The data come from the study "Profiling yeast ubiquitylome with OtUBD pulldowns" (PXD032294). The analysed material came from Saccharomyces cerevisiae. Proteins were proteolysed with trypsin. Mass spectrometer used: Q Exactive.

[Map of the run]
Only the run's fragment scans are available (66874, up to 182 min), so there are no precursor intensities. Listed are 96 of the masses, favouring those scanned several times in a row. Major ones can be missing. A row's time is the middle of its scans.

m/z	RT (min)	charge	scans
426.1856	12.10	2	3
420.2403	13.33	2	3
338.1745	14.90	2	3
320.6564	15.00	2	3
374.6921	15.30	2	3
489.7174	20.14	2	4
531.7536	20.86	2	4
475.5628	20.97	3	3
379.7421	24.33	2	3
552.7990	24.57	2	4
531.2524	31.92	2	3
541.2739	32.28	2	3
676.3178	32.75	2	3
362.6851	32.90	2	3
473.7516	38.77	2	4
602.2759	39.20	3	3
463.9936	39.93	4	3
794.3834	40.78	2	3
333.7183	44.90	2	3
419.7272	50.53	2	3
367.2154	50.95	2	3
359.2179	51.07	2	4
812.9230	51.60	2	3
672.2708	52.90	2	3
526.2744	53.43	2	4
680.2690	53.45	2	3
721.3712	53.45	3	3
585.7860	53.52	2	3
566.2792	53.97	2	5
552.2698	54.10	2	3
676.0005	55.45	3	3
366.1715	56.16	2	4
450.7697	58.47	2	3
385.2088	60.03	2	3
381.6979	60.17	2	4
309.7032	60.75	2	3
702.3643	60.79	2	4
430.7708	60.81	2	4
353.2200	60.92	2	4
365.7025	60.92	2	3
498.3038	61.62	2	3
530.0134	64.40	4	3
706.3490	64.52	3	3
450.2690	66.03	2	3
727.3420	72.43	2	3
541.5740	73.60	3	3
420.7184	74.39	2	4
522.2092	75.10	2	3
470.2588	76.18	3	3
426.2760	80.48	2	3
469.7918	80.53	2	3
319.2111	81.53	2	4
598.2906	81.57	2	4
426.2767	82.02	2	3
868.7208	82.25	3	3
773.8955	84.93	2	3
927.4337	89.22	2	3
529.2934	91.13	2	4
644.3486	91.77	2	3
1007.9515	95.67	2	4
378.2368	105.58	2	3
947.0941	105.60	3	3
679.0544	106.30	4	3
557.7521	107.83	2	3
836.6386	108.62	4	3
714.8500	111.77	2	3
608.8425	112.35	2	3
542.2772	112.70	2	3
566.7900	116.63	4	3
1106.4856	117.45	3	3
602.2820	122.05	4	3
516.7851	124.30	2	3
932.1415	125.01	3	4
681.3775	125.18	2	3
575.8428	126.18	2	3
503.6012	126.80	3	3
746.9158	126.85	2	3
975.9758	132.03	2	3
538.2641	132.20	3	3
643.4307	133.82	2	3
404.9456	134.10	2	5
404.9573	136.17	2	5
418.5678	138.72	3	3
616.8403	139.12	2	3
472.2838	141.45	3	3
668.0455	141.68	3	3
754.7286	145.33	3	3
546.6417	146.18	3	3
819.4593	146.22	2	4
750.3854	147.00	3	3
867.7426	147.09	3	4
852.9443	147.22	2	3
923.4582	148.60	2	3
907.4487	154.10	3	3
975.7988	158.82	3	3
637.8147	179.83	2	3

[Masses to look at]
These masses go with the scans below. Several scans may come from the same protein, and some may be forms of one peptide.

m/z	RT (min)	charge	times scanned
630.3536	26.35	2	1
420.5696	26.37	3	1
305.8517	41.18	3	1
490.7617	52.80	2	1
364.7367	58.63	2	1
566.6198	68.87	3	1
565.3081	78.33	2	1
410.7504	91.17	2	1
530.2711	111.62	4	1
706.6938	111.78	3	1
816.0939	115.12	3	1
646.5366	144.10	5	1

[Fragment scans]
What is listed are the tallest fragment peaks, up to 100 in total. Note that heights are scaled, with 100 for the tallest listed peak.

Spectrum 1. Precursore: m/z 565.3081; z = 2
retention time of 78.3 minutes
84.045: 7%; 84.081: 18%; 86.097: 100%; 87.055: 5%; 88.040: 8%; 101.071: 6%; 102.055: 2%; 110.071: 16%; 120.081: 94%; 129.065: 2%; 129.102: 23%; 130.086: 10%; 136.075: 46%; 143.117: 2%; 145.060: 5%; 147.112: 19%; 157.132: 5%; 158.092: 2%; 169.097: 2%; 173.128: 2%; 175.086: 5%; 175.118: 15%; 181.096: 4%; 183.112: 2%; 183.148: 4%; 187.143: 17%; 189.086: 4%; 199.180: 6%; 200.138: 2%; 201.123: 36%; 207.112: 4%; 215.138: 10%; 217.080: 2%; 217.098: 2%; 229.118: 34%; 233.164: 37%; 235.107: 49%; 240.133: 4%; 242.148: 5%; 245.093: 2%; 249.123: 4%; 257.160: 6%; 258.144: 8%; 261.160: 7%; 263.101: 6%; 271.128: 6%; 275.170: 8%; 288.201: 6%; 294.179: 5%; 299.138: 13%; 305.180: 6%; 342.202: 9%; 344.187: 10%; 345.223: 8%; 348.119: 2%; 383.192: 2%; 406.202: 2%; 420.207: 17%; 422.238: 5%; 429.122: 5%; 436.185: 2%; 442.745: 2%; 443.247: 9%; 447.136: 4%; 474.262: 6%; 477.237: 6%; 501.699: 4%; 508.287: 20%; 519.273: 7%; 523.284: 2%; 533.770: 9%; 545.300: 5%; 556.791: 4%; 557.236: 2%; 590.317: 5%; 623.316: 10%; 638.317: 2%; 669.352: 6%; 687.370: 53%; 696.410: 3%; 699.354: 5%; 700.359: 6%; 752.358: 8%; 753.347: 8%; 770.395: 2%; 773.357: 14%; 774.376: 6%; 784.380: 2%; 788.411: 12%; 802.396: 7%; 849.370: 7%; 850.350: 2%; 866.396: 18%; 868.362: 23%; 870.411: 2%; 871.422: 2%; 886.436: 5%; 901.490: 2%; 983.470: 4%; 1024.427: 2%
Call: DLLTPAVN(deam)GTK, probability 0.99
From: NADPH-dependent aldehyde reductase ARI1 (ARI1, P53111)
Assigned peaks: 147.11: y1+, 305.18: y3+, 420.21: y4+, 519.27: y5+, 590.32: y6+, 687.37: y7+, 344.19: y7++, 788.41: y8+, 901.49: y9+, 229.12: b2+, 342.20: b3+, 443.25: b4+, 129.10: y1-H2O+, 130.09: y1-NH3+, 669.35: y7-H2O+, 770.40: y8-H2O+, 442.75: y9-NH3++, 88.04: a1+, 201.12: a2+, 556.79: parent-NH3++, 383.19: int. PAVN(deam), 84.08: imm(K-NH3), 86.10: imm(L/I)

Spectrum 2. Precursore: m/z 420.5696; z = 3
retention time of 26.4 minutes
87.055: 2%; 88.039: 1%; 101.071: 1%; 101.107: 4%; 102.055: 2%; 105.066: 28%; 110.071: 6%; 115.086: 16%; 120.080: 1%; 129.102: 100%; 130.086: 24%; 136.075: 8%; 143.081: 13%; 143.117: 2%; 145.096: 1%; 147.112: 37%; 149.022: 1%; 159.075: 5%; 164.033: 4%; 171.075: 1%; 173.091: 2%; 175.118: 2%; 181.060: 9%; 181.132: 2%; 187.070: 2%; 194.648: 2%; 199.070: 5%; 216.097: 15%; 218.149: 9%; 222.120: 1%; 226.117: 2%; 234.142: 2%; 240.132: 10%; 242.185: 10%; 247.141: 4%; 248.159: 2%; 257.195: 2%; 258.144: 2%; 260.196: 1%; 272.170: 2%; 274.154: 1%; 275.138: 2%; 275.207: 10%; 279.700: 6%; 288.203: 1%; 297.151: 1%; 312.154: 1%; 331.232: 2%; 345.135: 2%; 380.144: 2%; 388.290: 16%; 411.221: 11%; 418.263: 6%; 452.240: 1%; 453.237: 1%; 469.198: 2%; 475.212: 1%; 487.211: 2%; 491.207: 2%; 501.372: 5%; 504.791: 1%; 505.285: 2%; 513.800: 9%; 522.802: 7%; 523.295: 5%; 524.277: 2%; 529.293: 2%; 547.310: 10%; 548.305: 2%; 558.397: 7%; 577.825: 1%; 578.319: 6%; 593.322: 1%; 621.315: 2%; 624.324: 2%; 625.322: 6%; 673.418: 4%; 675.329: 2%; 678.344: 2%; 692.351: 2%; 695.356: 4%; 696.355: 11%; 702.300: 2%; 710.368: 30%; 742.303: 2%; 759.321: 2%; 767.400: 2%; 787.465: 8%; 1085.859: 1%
Call: SQEKNDGLLKK, probability 0.99
From: NADPH-dependent aldehyde reductase ARI1 (ARI1, P53111) (or a close relative)
Assigned peaks: 147.11: y1+, 275.21: y2+, 388.29: y3+, 194.65: y3++, 501.37: y4+, 558.40: y5+, 279.70: y5++, 673.42: y6+, 787.47: y7+, 522.80: y9++, 216.10: b2+, 345.14: b3+, 702.30: b6+, 759.32: b7+, 129.10: y1-H2O+, 130.09: y1-NH3+, 257.20: y2-H2O+, 513.80: y9-H2O++, 577.83: y10-H2O++, 578.32: y10-NH3++, 199.07: b2-NH3+, 742.30: b7-NH3+, 487.21: int. EKND, 87.06: imm(N), 88.04: imm(D), 101.07: imm(Q), 101.11: imm(K), 102.06: imm(E)

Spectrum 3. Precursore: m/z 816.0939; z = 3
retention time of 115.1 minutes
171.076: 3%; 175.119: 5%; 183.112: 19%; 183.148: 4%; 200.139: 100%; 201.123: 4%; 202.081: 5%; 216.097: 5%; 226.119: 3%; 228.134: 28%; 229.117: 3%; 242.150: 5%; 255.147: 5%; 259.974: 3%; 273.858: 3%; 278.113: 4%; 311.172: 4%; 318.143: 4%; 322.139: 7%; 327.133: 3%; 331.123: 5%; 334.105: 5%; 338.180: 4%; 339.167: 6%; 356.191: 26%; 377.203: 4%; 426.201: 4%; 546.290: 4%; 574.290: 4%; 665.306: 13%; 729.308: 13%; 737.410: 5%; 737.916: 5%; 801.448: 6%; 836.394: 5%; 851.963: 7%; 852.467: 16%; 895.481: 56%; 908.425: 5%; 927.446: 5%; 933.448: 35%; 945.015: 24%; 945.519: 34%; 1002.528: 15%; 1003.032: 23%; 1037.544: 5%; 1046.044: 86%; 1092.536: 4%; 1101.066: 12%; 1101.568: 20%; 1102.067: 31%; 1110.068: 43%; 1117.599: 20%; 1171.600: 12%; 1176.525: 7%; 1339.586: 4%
Call: NLQSDVSTQSLRPVFSSNTLPR, probability 0.90
From: Vacuolar cation-chloride cotransporter 1 (VHC1, P38329)
Assigned peaks: 175.12: y1+, 1117.60: y10+, 737.41: y13++, 801.45: y14++, 851.96: y15++, 895.48: y16++, 945.02: y17++, 1002.53: y18++, 1046.04: y19++, 1110.07: y20++, 228.13: b2+, 356.19: b3+, 255.15: y2-NH3+, 1101.07: y20-H2O++, 1101.57: y20-NH3++, 338.18: b3-H2O+, 339.17: b3-NH3+, 426.20: b4-NH3+, 200.14: a2+, 183.11: int. SL-H2O, 201.12: int. SL, 202.08: int. SN, 216.10: int. QS, 242.15: int. LQ, 322.14: int. FSS, 331.12: int. QSD, 737.92: y13++ iso1, 945.52: y17++ iso1, 1003.03: y18++ iso1, 1102.07: y20-NH3++ iso1

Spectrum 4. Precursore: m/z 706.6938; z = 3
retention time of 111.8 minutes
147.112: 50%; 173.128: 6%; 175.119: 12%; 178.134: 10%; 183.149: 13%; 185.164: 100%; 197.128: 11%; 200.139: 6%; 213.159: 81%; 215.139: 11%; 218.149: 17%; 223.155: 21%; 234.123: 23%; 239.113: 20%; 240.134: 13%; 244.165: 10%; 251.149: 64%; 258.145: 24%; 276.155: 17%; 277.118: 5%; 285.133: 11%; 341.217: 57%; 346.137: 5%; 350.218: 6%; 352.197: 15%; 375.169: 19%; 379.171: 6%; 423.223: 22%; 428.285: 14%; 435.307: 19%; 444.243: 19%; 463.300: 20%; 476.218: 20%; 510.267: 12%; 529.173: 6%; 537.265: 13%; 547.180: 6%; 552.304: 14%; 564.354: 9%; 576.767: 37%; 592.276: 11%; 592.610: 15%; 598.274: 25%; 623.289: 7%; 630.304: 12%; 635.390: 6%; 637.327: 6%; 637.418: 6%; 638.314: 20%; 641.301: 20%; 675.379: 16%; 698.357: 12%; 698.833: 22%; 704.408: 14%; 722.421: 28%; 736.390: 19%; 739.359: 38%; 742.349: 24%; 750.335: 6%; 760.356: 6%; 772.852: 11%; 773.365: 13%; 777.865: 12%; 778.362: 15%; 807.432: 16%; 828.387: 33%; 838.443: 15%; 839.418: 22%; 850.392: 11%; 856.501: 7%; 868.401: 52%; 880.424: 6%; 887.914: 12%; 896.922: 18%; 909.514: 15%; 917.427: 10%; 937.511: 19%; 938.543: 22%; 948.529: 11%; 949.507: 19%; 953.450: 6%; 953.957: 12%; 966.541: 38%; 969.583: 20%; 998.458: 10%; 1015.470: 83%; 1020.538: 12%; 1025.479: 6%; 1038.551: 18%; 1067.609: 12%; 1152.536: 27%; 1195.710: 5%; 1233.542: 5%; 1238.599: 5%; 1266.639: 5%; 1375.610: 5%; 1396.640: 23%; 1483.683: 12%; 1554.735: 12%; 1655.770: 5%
Call: IVLHTASPFHFETTNFEK, probability 0.99
From: NADPH-dependent aldehyde reductase ARI1 (ARI1, P53111)
Assigned peaks: 147.11: y1+, 276.16: y2+, 423.22: y3+, 537.27: y4+, 638.31: y5+, 739.36: y6+, 868.40: y7+, 1015.47: y8+, 1152.54: y9+, 576.77: y9++, 1396.64: y11+, 698.83: y11++, 1483.68: y12+, 742.35: y12++, 1554.74: y13+, 777.87: y13++, 1655.77: y14+, 828.39: y14++, 896.92: y15++, 953.45: y16++, 213.16: b2+, 463.30: b4+, 564.35: b5+, 635.39: b6+, 722.42: b7+, 966.54: b9+, 552.30: b10++, 258.15: y2-H2O+, 850.39: y7-H2O+, 998.46: y8-NH3+, 641.30: y10-H2O++, 887.91: y15-H2O++, 704.41: b7-H2O+, 948.53: b9-H2O+, 839.42: b15-H2O++, 185.16: a2+, 435.31: a4+, 938.54: a9+, 223.16: int. LH-CO, 239.11: int. HT, 251.15: int. LH, 277.12: int. FE, 285.13: int. FH, 350.22: int. VLH, 352.20: int. LHT, 778.36: y13++ iso1, 953.96: y16++ iso1

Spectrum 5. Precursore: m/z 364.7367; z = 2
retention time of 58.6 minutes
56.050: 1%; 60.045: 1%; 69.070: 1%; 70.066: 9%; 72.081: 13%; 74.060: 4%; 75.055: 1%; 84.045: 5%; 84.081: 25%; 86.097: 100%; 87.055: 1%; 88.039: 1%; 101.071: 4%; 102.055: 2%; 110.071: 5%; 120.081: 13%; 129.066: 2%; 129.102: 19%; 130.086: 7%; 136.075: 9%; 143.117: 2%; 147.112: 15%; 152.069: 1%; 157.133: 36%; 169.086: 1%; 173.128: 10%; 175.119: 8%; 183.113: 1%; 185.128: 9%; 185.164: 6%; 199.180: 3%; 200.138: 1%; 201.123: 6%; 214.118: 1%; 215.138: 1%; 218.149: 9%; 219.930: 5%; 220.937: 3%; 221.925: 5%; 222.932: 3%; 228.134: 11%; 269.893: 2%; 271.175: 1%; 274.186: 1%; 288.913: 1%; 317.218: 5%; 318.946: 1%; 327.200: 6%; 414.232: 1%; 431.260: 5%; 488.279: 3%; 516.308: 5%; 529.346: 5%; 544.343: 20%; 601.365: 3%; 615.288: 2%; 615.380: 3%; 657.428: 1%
Call: ALLNVAK, probability 0.99
From: mRNA cap guanine-N(7) methyltransferase (ABD1, P32783)
Assigned peaks: 147.11: y1+, 218.15: y2+, 317.22: y3+, 431.26: y4+, 544.34: y5+, 657.43: y6+, 185.13: b2+, 129.10: y1-H2O+, 130.09: y1-NH3+, 200.14: y2-H2O+, 201.12: y2-NH3+, 414.23: y4-NH3+, 157.13: a2+, 214.12: int. NV, 228.13: int. LN, 327.20: int. LNV, 72.08: imm(V), 84.08: imm(K-NH3), 86.10: imm(L/I), 87.06: imm(N)

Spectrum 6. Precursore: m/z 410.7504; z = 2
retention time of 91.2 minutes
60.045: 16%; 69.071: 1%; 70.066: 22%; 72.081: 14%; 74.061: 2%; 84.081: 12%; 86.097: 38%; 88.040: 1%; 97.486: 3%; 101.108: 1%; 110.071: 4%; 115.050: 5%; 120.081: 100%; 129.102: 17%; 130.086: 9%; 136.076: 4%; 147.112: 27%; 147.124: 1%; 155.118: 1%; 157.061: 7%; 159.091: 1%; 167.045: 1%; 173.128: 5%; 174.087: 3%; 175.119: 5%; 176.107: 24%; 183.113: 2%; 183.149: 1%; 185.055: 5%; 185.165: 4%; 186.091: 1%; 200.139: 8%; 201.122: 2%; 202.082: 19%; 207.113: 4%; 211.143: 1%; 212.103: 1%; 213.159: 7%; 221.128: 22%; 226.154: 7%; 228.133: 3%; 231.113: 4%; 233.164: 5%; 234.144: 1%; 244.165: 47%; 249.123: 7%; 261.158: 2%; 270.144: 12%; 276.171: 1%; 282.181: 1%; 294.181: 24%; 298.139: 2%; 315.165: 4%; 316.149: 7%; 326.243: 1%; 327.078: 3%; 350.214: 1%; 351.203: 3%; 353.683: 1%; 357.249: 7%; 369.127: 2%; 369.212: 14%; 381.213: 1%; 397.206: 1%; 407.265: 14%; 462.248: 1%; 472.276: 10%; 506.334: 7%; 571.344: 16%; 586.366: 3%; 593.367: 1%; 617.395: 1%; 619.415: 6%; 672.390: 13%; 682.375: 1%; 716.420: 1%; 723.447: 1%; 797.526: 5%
Call: SNLVIFK, probability 0.99
From: Damage-control phosphatase YMR027W (YMR027W, Q04371)
Assigned peaks: 147.11: y1+, 294.18: y2+, 407.27: y3+, 506.33: y4+, 619.42: y5+, 202.08: b2+, 315.17: b3+, 129.10: y1-H2O+, 130.09: y1-NH3+, 276.17: y2-H2O+, 185.06: b2-NH3+, 298.14: b3-NH3+, 397.21: b4-NH3+, 60.05: a1+, 174.09: a2+, 185.17: int. LV-CO, 200.14: int. NL-CO, 213.16: int. LV, 228.13: int. NL, 233.16: int. IF-CO, 261.16: int. IF, 326.24: int. LVI, 72.08: imm(V), 84.08: imm(K-NH3), 86.10: imm(L/I), 101.11: imm(K), 120.08: imm(F)

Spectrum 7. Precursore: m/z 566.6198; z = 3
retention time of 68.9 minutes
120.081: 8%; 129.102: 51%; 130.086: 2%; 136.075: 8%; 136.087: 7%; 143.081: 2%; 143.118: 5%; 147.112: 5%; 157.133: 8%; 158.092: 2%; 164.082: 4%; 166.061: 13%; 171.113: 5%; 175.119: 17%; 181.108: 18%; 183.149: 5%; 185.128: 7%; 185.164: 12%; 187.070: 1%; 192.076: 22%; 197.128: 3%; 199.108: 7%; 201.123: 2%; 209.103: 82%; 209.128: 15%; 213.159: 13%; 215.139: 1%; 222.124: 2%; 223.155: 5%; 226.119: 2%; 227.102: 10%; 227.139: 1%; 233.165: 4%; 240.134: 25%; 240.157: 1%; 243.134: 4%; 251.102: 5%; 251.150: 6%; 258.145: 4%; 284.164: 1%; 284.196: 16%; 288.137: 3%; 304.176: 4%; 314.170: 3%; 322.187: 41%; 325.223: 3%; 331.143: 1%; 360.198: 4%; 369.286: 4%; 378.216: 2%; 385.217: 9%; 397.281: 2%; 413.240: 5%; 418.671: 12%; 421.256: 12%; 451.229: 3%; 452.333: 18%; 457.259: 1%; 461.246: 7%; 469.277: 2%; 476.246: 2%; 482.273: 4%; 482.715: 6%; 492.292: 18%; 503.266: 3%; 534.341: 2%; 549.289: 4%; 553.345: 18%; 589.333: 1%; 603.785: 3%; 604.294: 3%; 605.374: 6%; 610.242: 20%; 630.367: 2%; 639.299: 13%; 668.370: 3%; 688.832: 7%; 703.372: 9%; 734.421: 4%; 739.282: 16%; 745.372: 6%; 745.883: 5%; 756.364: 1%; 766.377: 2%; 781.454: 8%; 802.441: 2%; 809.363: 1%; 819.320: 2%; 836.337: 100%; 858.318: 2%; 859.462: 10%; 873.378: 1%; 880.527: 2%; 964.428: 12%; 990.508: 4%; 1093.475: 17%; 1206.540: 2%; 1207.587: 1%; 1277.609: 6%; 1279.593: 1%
Call: AHLVAIEKPEC(mmts)TGQR, probability 0.99
From: NADPH-dependent aldehyde reductase ARI1 (ARI1, P53111)
Assigned peaks: 175.12: y1+, 360.20: y3+, 461.25: y4+, 610.24: y5+, 739.28: y6+, 836.34: y7+, 418.67: y7++, 964.43: y8+, 482.72: y8++, 1093.48: y9+, 1206.54: y10+, 603.79: y10++, 1277.61: y11+, 639.30: y11++, 688.83: y12++, 745.37: y13++, 209.10: b2+, 322.19: b3+, 421.26: b4+, 492.29: b5+, 605.37: b6+, 734.42: b7+, 158.09: y1-NH3+, 222.12: y4-H2O++, 819.32: y7-NH3+, 304.18: b3-H2O+, 181.11: a2+, 143.12: int. VA-CO, 157.13: int. AI-CO, 171.11: int. VA, 185.13: int. AI, 185.16: int. LV-CO, 199.11: int. PE-CO, 213.16: int. LV, 215.14: int. IE-CO, 223.16: int. HL-CO, 227.10: int. PE, 240.13: int. EK-H2O, 243.13: int. IE, 251.15: int. HL, 258.15: int. EK, 284.20: int. LVA, 314.17: int. AIE, 397.28: int. LVAI, 413.24: int. VAIE

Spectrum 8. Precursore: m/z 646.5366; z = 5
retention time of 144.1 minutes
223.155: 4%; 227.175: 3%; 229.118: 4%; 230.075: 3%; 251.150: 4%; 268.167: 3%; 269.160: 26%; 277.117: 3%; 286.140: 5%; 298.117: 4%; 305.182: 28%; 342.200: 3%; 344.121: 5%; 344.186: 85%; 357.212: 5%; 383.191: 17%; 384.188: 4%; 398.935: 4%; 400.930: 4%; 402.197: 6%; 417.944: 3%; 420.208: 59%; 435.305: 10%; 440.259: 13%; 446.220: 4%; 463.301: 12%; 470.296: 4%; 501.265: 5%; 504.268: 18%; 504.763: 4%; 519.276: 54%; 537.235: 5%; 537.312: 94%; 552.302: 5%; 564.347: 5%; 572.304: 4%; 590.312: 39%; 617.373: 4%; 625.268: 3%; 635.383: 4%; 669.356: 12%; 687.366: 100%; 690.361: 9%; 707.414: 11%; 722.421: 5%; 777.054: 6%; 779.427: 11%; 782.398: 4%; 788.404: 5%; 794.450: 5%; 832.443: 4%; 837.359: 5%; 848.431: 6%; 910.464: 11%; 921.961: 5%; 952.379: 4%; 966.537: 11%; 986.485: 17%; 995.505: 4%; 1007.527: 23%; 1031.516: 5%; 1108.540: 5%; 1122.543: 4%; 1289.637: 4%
Compared with scan 1, this peptide measures about 2099.04 Da heavier. Shared peaks include scan 1's y3+, y4+, y5+, y6+, y7+ and y7++.
Call: IVLHTASPFHFETTNFEKDLLTPAVN(deam)GTK, probability 0.98
From: NADPH-dependent aldehyde reductase ARI1 (ARI1, P53111)
Assigned peaks: 305.18: y3+, 420.21: y4+, 519.28: y5+, 590.31: y6+, 687.37: y7+, 344.19: y7++, 463.30: b4+, 564.35: b5+, 635.38: b6+, 722.42: b7+, 966.54: b9+, 552.30: b10++, 690.36: b12++, 848.43: b15++, 921.96: b16++, 986.49: b17++, 402.20: y4-H2O+, 501.27: y5-H2O+, 572.30: y6-H2O+, 669.36: y7-H2O+, 617.37: b6-H2O+, 782.40: b14-H2O++, 435.31: a4+, 223.16: int. LH-CO, 227.18: int. LL, 229.12: int. DL, 251.15: int. LH, 268.17: int. PAV, 277.12: int. FE, 286.14: int. AVN(deam), 342.20: int. DLL, 357.21: int. KDL, 383.19: int. PAVN(deam), 470.30: int. KDLL

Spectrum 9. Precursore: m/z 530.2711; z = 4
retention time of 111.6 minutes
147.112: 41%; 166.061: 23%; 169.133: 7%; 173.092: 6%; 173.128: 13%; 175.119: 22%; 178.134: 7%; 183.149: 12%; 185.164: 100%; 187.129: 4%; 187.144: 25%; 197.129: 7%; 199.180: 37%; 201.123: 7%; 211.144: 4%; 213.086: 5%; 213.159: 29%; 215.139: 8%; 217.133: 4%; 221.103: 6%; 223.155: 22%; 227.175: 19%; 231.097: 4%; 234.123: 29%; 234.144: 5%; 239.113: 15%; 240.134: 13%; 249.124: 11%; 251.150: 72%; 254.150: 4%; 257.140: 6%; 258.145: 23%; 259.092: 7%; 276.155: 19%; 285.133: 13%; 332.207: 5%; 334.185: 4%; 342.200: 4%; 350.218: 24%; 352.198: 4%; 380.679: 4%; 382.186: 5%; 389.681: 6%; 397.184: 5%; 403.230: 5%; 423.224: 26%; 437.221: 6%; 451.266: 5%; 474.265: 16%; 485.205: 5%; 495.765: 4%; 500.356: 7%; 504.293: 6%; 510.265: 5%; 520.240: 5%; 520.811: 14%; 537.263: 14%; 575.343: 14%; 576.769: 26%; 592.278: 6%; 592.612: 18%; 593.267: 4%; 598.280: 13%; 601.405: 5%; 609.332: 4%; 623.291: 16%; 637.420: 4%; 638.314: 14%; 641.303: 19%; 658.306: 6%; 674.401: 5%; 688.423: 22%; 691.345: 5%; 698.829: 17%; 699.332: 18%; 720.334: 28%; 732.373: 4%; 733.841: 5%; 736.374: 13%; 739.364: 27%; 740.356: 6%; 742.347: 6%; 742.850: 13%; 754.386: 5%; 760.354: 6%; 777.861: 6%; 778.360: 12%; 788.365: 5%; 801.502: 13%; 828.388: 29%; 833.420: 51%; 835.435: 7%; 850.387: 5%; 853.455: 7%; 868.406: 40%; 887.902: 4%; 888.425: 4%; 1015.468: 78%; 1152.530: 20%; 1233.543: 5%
The same neutral mass as scan 4, in a different charge state and at about the same time. Shared peaks include that scan's y7+, y8+, y9+, y9++, y11++, y12++, y13++ and y14++.
Call: IVLHTASPFHFETTNFEK, probability 0.99
From: NADPH-dependent aldehyde reductase ARI1 (ARI1, P53111)
Assigned peaks: 147.11: y1+, 276.16: y2+, 423.22: y3+, 537.26: y4+, 638.31: y5+, 739.36: y6+, 868.41: y7+, 1015.47: y8+, 1152.53: y9+, 576.77: y9++, 698.83: y11++, 742.35: y12++, 777.86: y13++, 828.39: y14++, 598.28: y15+++, 213.16: b2+, 258.15: y2-H2O+, 520.24: y4-NH3+, 850.39: y7-H2O+, 641.30: y10-H2O++, 733.84: y12-NH3++, 887.90: y15-H2O++, 185.16: a2+, 334.19: int. LHT-H2O, 350.22: int. VLH, 352.20: int. LHT, 382.19: int. PFH, 397.18: int. HTAS, 451.27: int. VLHT, 699.33: y11++ iso1

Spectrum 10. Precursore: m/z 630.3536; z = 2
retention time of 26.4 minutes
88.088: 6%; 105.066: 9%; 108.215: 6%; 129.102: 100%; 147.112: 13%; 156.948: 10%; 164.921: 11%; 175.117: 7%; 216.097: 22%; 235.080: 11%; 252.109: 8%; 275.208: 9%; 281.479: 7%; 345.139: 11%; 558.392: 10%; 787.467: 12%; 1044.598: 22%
The same neutral mass as scan 2, in a different charge state and at about the same time. Recurring here: scan 2's b2+, b3+, y1+, y2+, y5+ and y7+.
Call: SQEKNDGLLKK, probability 0.99
From: NADPH-dependent aldehyde reductase ARI1 (ARI1, P53111) (or a close relative)
Assigned peaks: 147.11: y1+, 275.21: y2+, 558.39: y5+, 787.47: y7+, 1044.60: y9+, 216.10: b2+, 345.14: b3+, 129.10: y1-H2O+

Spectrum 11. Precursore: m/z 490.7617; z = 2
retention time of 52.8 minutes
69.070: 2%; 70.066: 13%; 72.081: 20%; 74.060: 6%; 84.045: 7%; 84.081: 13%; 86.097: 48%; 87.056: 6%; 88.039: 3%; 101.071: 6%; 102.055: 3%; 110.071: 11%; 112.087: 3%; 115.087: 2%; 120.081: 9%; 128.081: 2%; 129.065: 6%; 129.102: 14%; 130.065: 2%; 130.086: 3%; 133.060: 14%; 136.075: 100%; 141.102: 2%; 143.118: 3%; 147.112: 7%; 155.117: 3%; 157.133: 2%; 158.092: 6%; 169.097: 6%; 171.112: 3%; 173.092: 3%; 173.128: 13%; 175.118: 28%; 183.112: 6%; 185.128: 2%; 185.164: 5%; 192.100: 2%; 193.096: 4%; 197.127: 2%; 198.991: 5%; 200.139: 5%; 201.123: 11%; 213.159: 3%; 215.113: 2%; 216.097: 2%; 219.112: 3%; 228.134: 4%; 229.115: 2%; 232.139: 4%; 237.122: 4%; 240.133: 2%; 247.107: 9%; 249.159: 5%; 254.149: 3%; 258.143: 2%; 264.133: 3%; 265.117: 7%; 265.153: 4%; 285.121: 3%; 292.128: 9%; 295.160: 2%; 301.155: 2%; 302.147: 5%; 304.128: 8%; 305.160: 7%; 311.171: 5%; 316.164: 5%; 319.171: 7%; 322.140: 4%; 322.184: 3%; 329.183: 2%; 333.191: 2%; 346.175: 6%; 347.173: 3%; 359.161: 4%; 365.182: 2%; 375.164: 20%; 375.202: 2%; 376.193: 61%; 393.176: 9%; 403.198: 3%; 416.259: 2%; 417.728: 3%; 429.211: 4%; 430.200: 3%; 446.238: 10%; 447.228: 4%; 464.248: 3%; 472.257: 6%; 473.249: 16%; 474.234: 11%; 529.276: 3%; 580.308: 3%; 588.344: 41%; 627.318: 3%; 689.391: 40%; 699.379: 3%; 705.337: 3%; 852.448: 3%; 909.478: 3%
Call: AGYTVIGSGR, probability 0.99
From: NADPH-dependent aldehyde reductase ARI1 (ARI1, P53111)
Assigned peaks: 175.12: y1+, 232.14: y2+, 319.17: y3+, 376.19: y4+, 588.34: y6+, 689.39: y7+, 852.45: y8+, 909.48: y9+, 129.07: b2+, 292.13: b3+, 393.18: b4+, 158.09: y1-NH3+, 215.11: y2-NH3+, 302.15: y3-NH3+, 417.73: y8-H2O++, 446.24: y9-H2O++, 375.16: b4-H2O+, 474.23: b5-H2O+, 101.07: a2+, 264.13: a3+, 365.18: a4+, 143.12: int. IG-CO, 171.11: int. IG, 173.13: int. TV-CO, 183.11: int. TV-H2O, 185.16: int. VI-CO, 201.12: int. TV, 213.16: int. VI, 237.12: int. YT-CO, 240.13: int. IGS-H2O, 247.11: int. YT-H2O, 258.14: int. IGS, 265.12: int. YT, 304.13: int. GYT-H2O, 322.14: int. GYT, 72.08: imm(V), 74.06: imm(T), 86.10: imm(L/I), 112.09: imm(R-NH3), 136.08: imm(Y)

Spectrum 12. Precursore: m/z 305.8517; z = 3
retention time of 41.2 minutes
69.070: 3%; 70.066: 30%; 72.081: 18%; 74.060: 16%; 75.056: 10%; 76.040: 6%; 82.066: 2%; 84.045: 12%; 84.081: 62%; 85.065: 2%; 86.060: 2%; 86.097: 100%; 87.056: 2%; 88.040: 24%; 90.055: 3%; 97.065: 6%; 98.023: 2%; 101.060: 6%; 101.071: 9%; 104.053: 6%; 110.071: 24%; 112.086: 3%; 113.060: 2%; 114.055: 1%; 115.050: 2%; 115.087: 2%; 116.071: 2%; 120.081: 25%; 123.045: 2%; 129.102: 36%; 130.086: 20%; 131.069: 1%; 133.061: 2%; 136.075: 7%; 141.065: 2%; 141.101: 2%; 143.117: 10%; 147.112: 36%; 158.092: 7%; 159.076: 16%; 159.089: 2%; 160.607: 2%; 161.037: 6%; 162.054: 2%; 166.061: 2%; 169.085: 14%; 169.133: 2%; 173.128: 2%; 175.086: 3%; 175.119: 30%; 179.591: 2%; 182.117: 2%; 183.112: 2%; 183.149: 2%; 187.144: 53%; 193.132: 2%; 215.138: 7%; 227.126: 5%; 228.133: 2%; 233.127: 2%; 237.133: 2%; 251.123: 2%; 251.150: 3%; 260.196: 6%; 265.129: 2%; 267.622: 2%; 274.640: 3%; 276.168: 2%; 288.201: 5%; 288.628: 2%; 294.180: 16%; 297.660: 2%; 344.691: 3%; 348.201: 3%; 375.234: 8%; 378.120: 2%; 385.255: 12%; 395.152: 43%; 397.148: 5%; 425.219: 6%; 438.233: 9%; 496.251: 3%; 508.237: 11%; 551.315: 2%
Call: KVHLGSFK, probability 0.98
From: Mitochondrial protein import protein ZIM17 (ZIM17, P42844)
Assigned peaks: 147.11: y1+, 74.06: y1++, 294.18: y2+, 438.23: y4+, 551.32: y5+, 276.17: y5++, 344.69: y6++, 129.10: y1-H2O+, 130.09: y1-NH3+, 348.20: b3-NH3+, 72.08: imm(V), 84.08: imm(K-NH3), 86.10: imm(L/I), 110.07: imm(H), 120.08: imm(F)

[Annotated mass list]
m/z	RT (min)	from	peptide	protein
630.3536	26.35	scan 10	SQEKNDGLLKK	ARI1 (or a close relative)
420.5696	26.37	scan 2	SQEKNDGLLKK	ARI1 (or a close relative)
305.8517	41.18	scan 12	KVHLGSFK	ZIM17
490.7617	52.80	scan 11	AGYTVIGSGR	ARI1
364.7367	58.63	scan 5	ALLNVAK	ABD1
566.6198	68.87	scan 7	AHLVAIEKPEC(mmts)TGQR	ARI1
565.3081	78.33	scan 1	DLLTPAVN(deam)GTK	ARI1
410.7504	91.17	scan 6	SNLVIFK	YMR027W
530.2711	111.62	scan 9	IVLHTASPFHFETTNFEK	ARI1
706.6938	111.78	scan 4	IVLHTASPFHFETTNFEK	ARI1
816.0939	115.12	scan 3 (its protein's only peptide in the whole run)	NLQSDVSTQSLRPVFSSNTLPR	VHC1 (rests on one peptide)
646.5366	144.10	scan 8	IVLHTASPFHFETTNFEKDLLTPAVN(deam)GTK	ARI1

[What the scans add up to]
- Scans 1, 2, 4, 7, 8, 9, 10 and 11: 6 peptides of NADPH-dependent aldehyde reductase ARI1 (ARI1, P53111). These scans cover residues 27-47, 81-109 and 252-266 of its 347 residues. 1 of the peptides could also come from a close relative.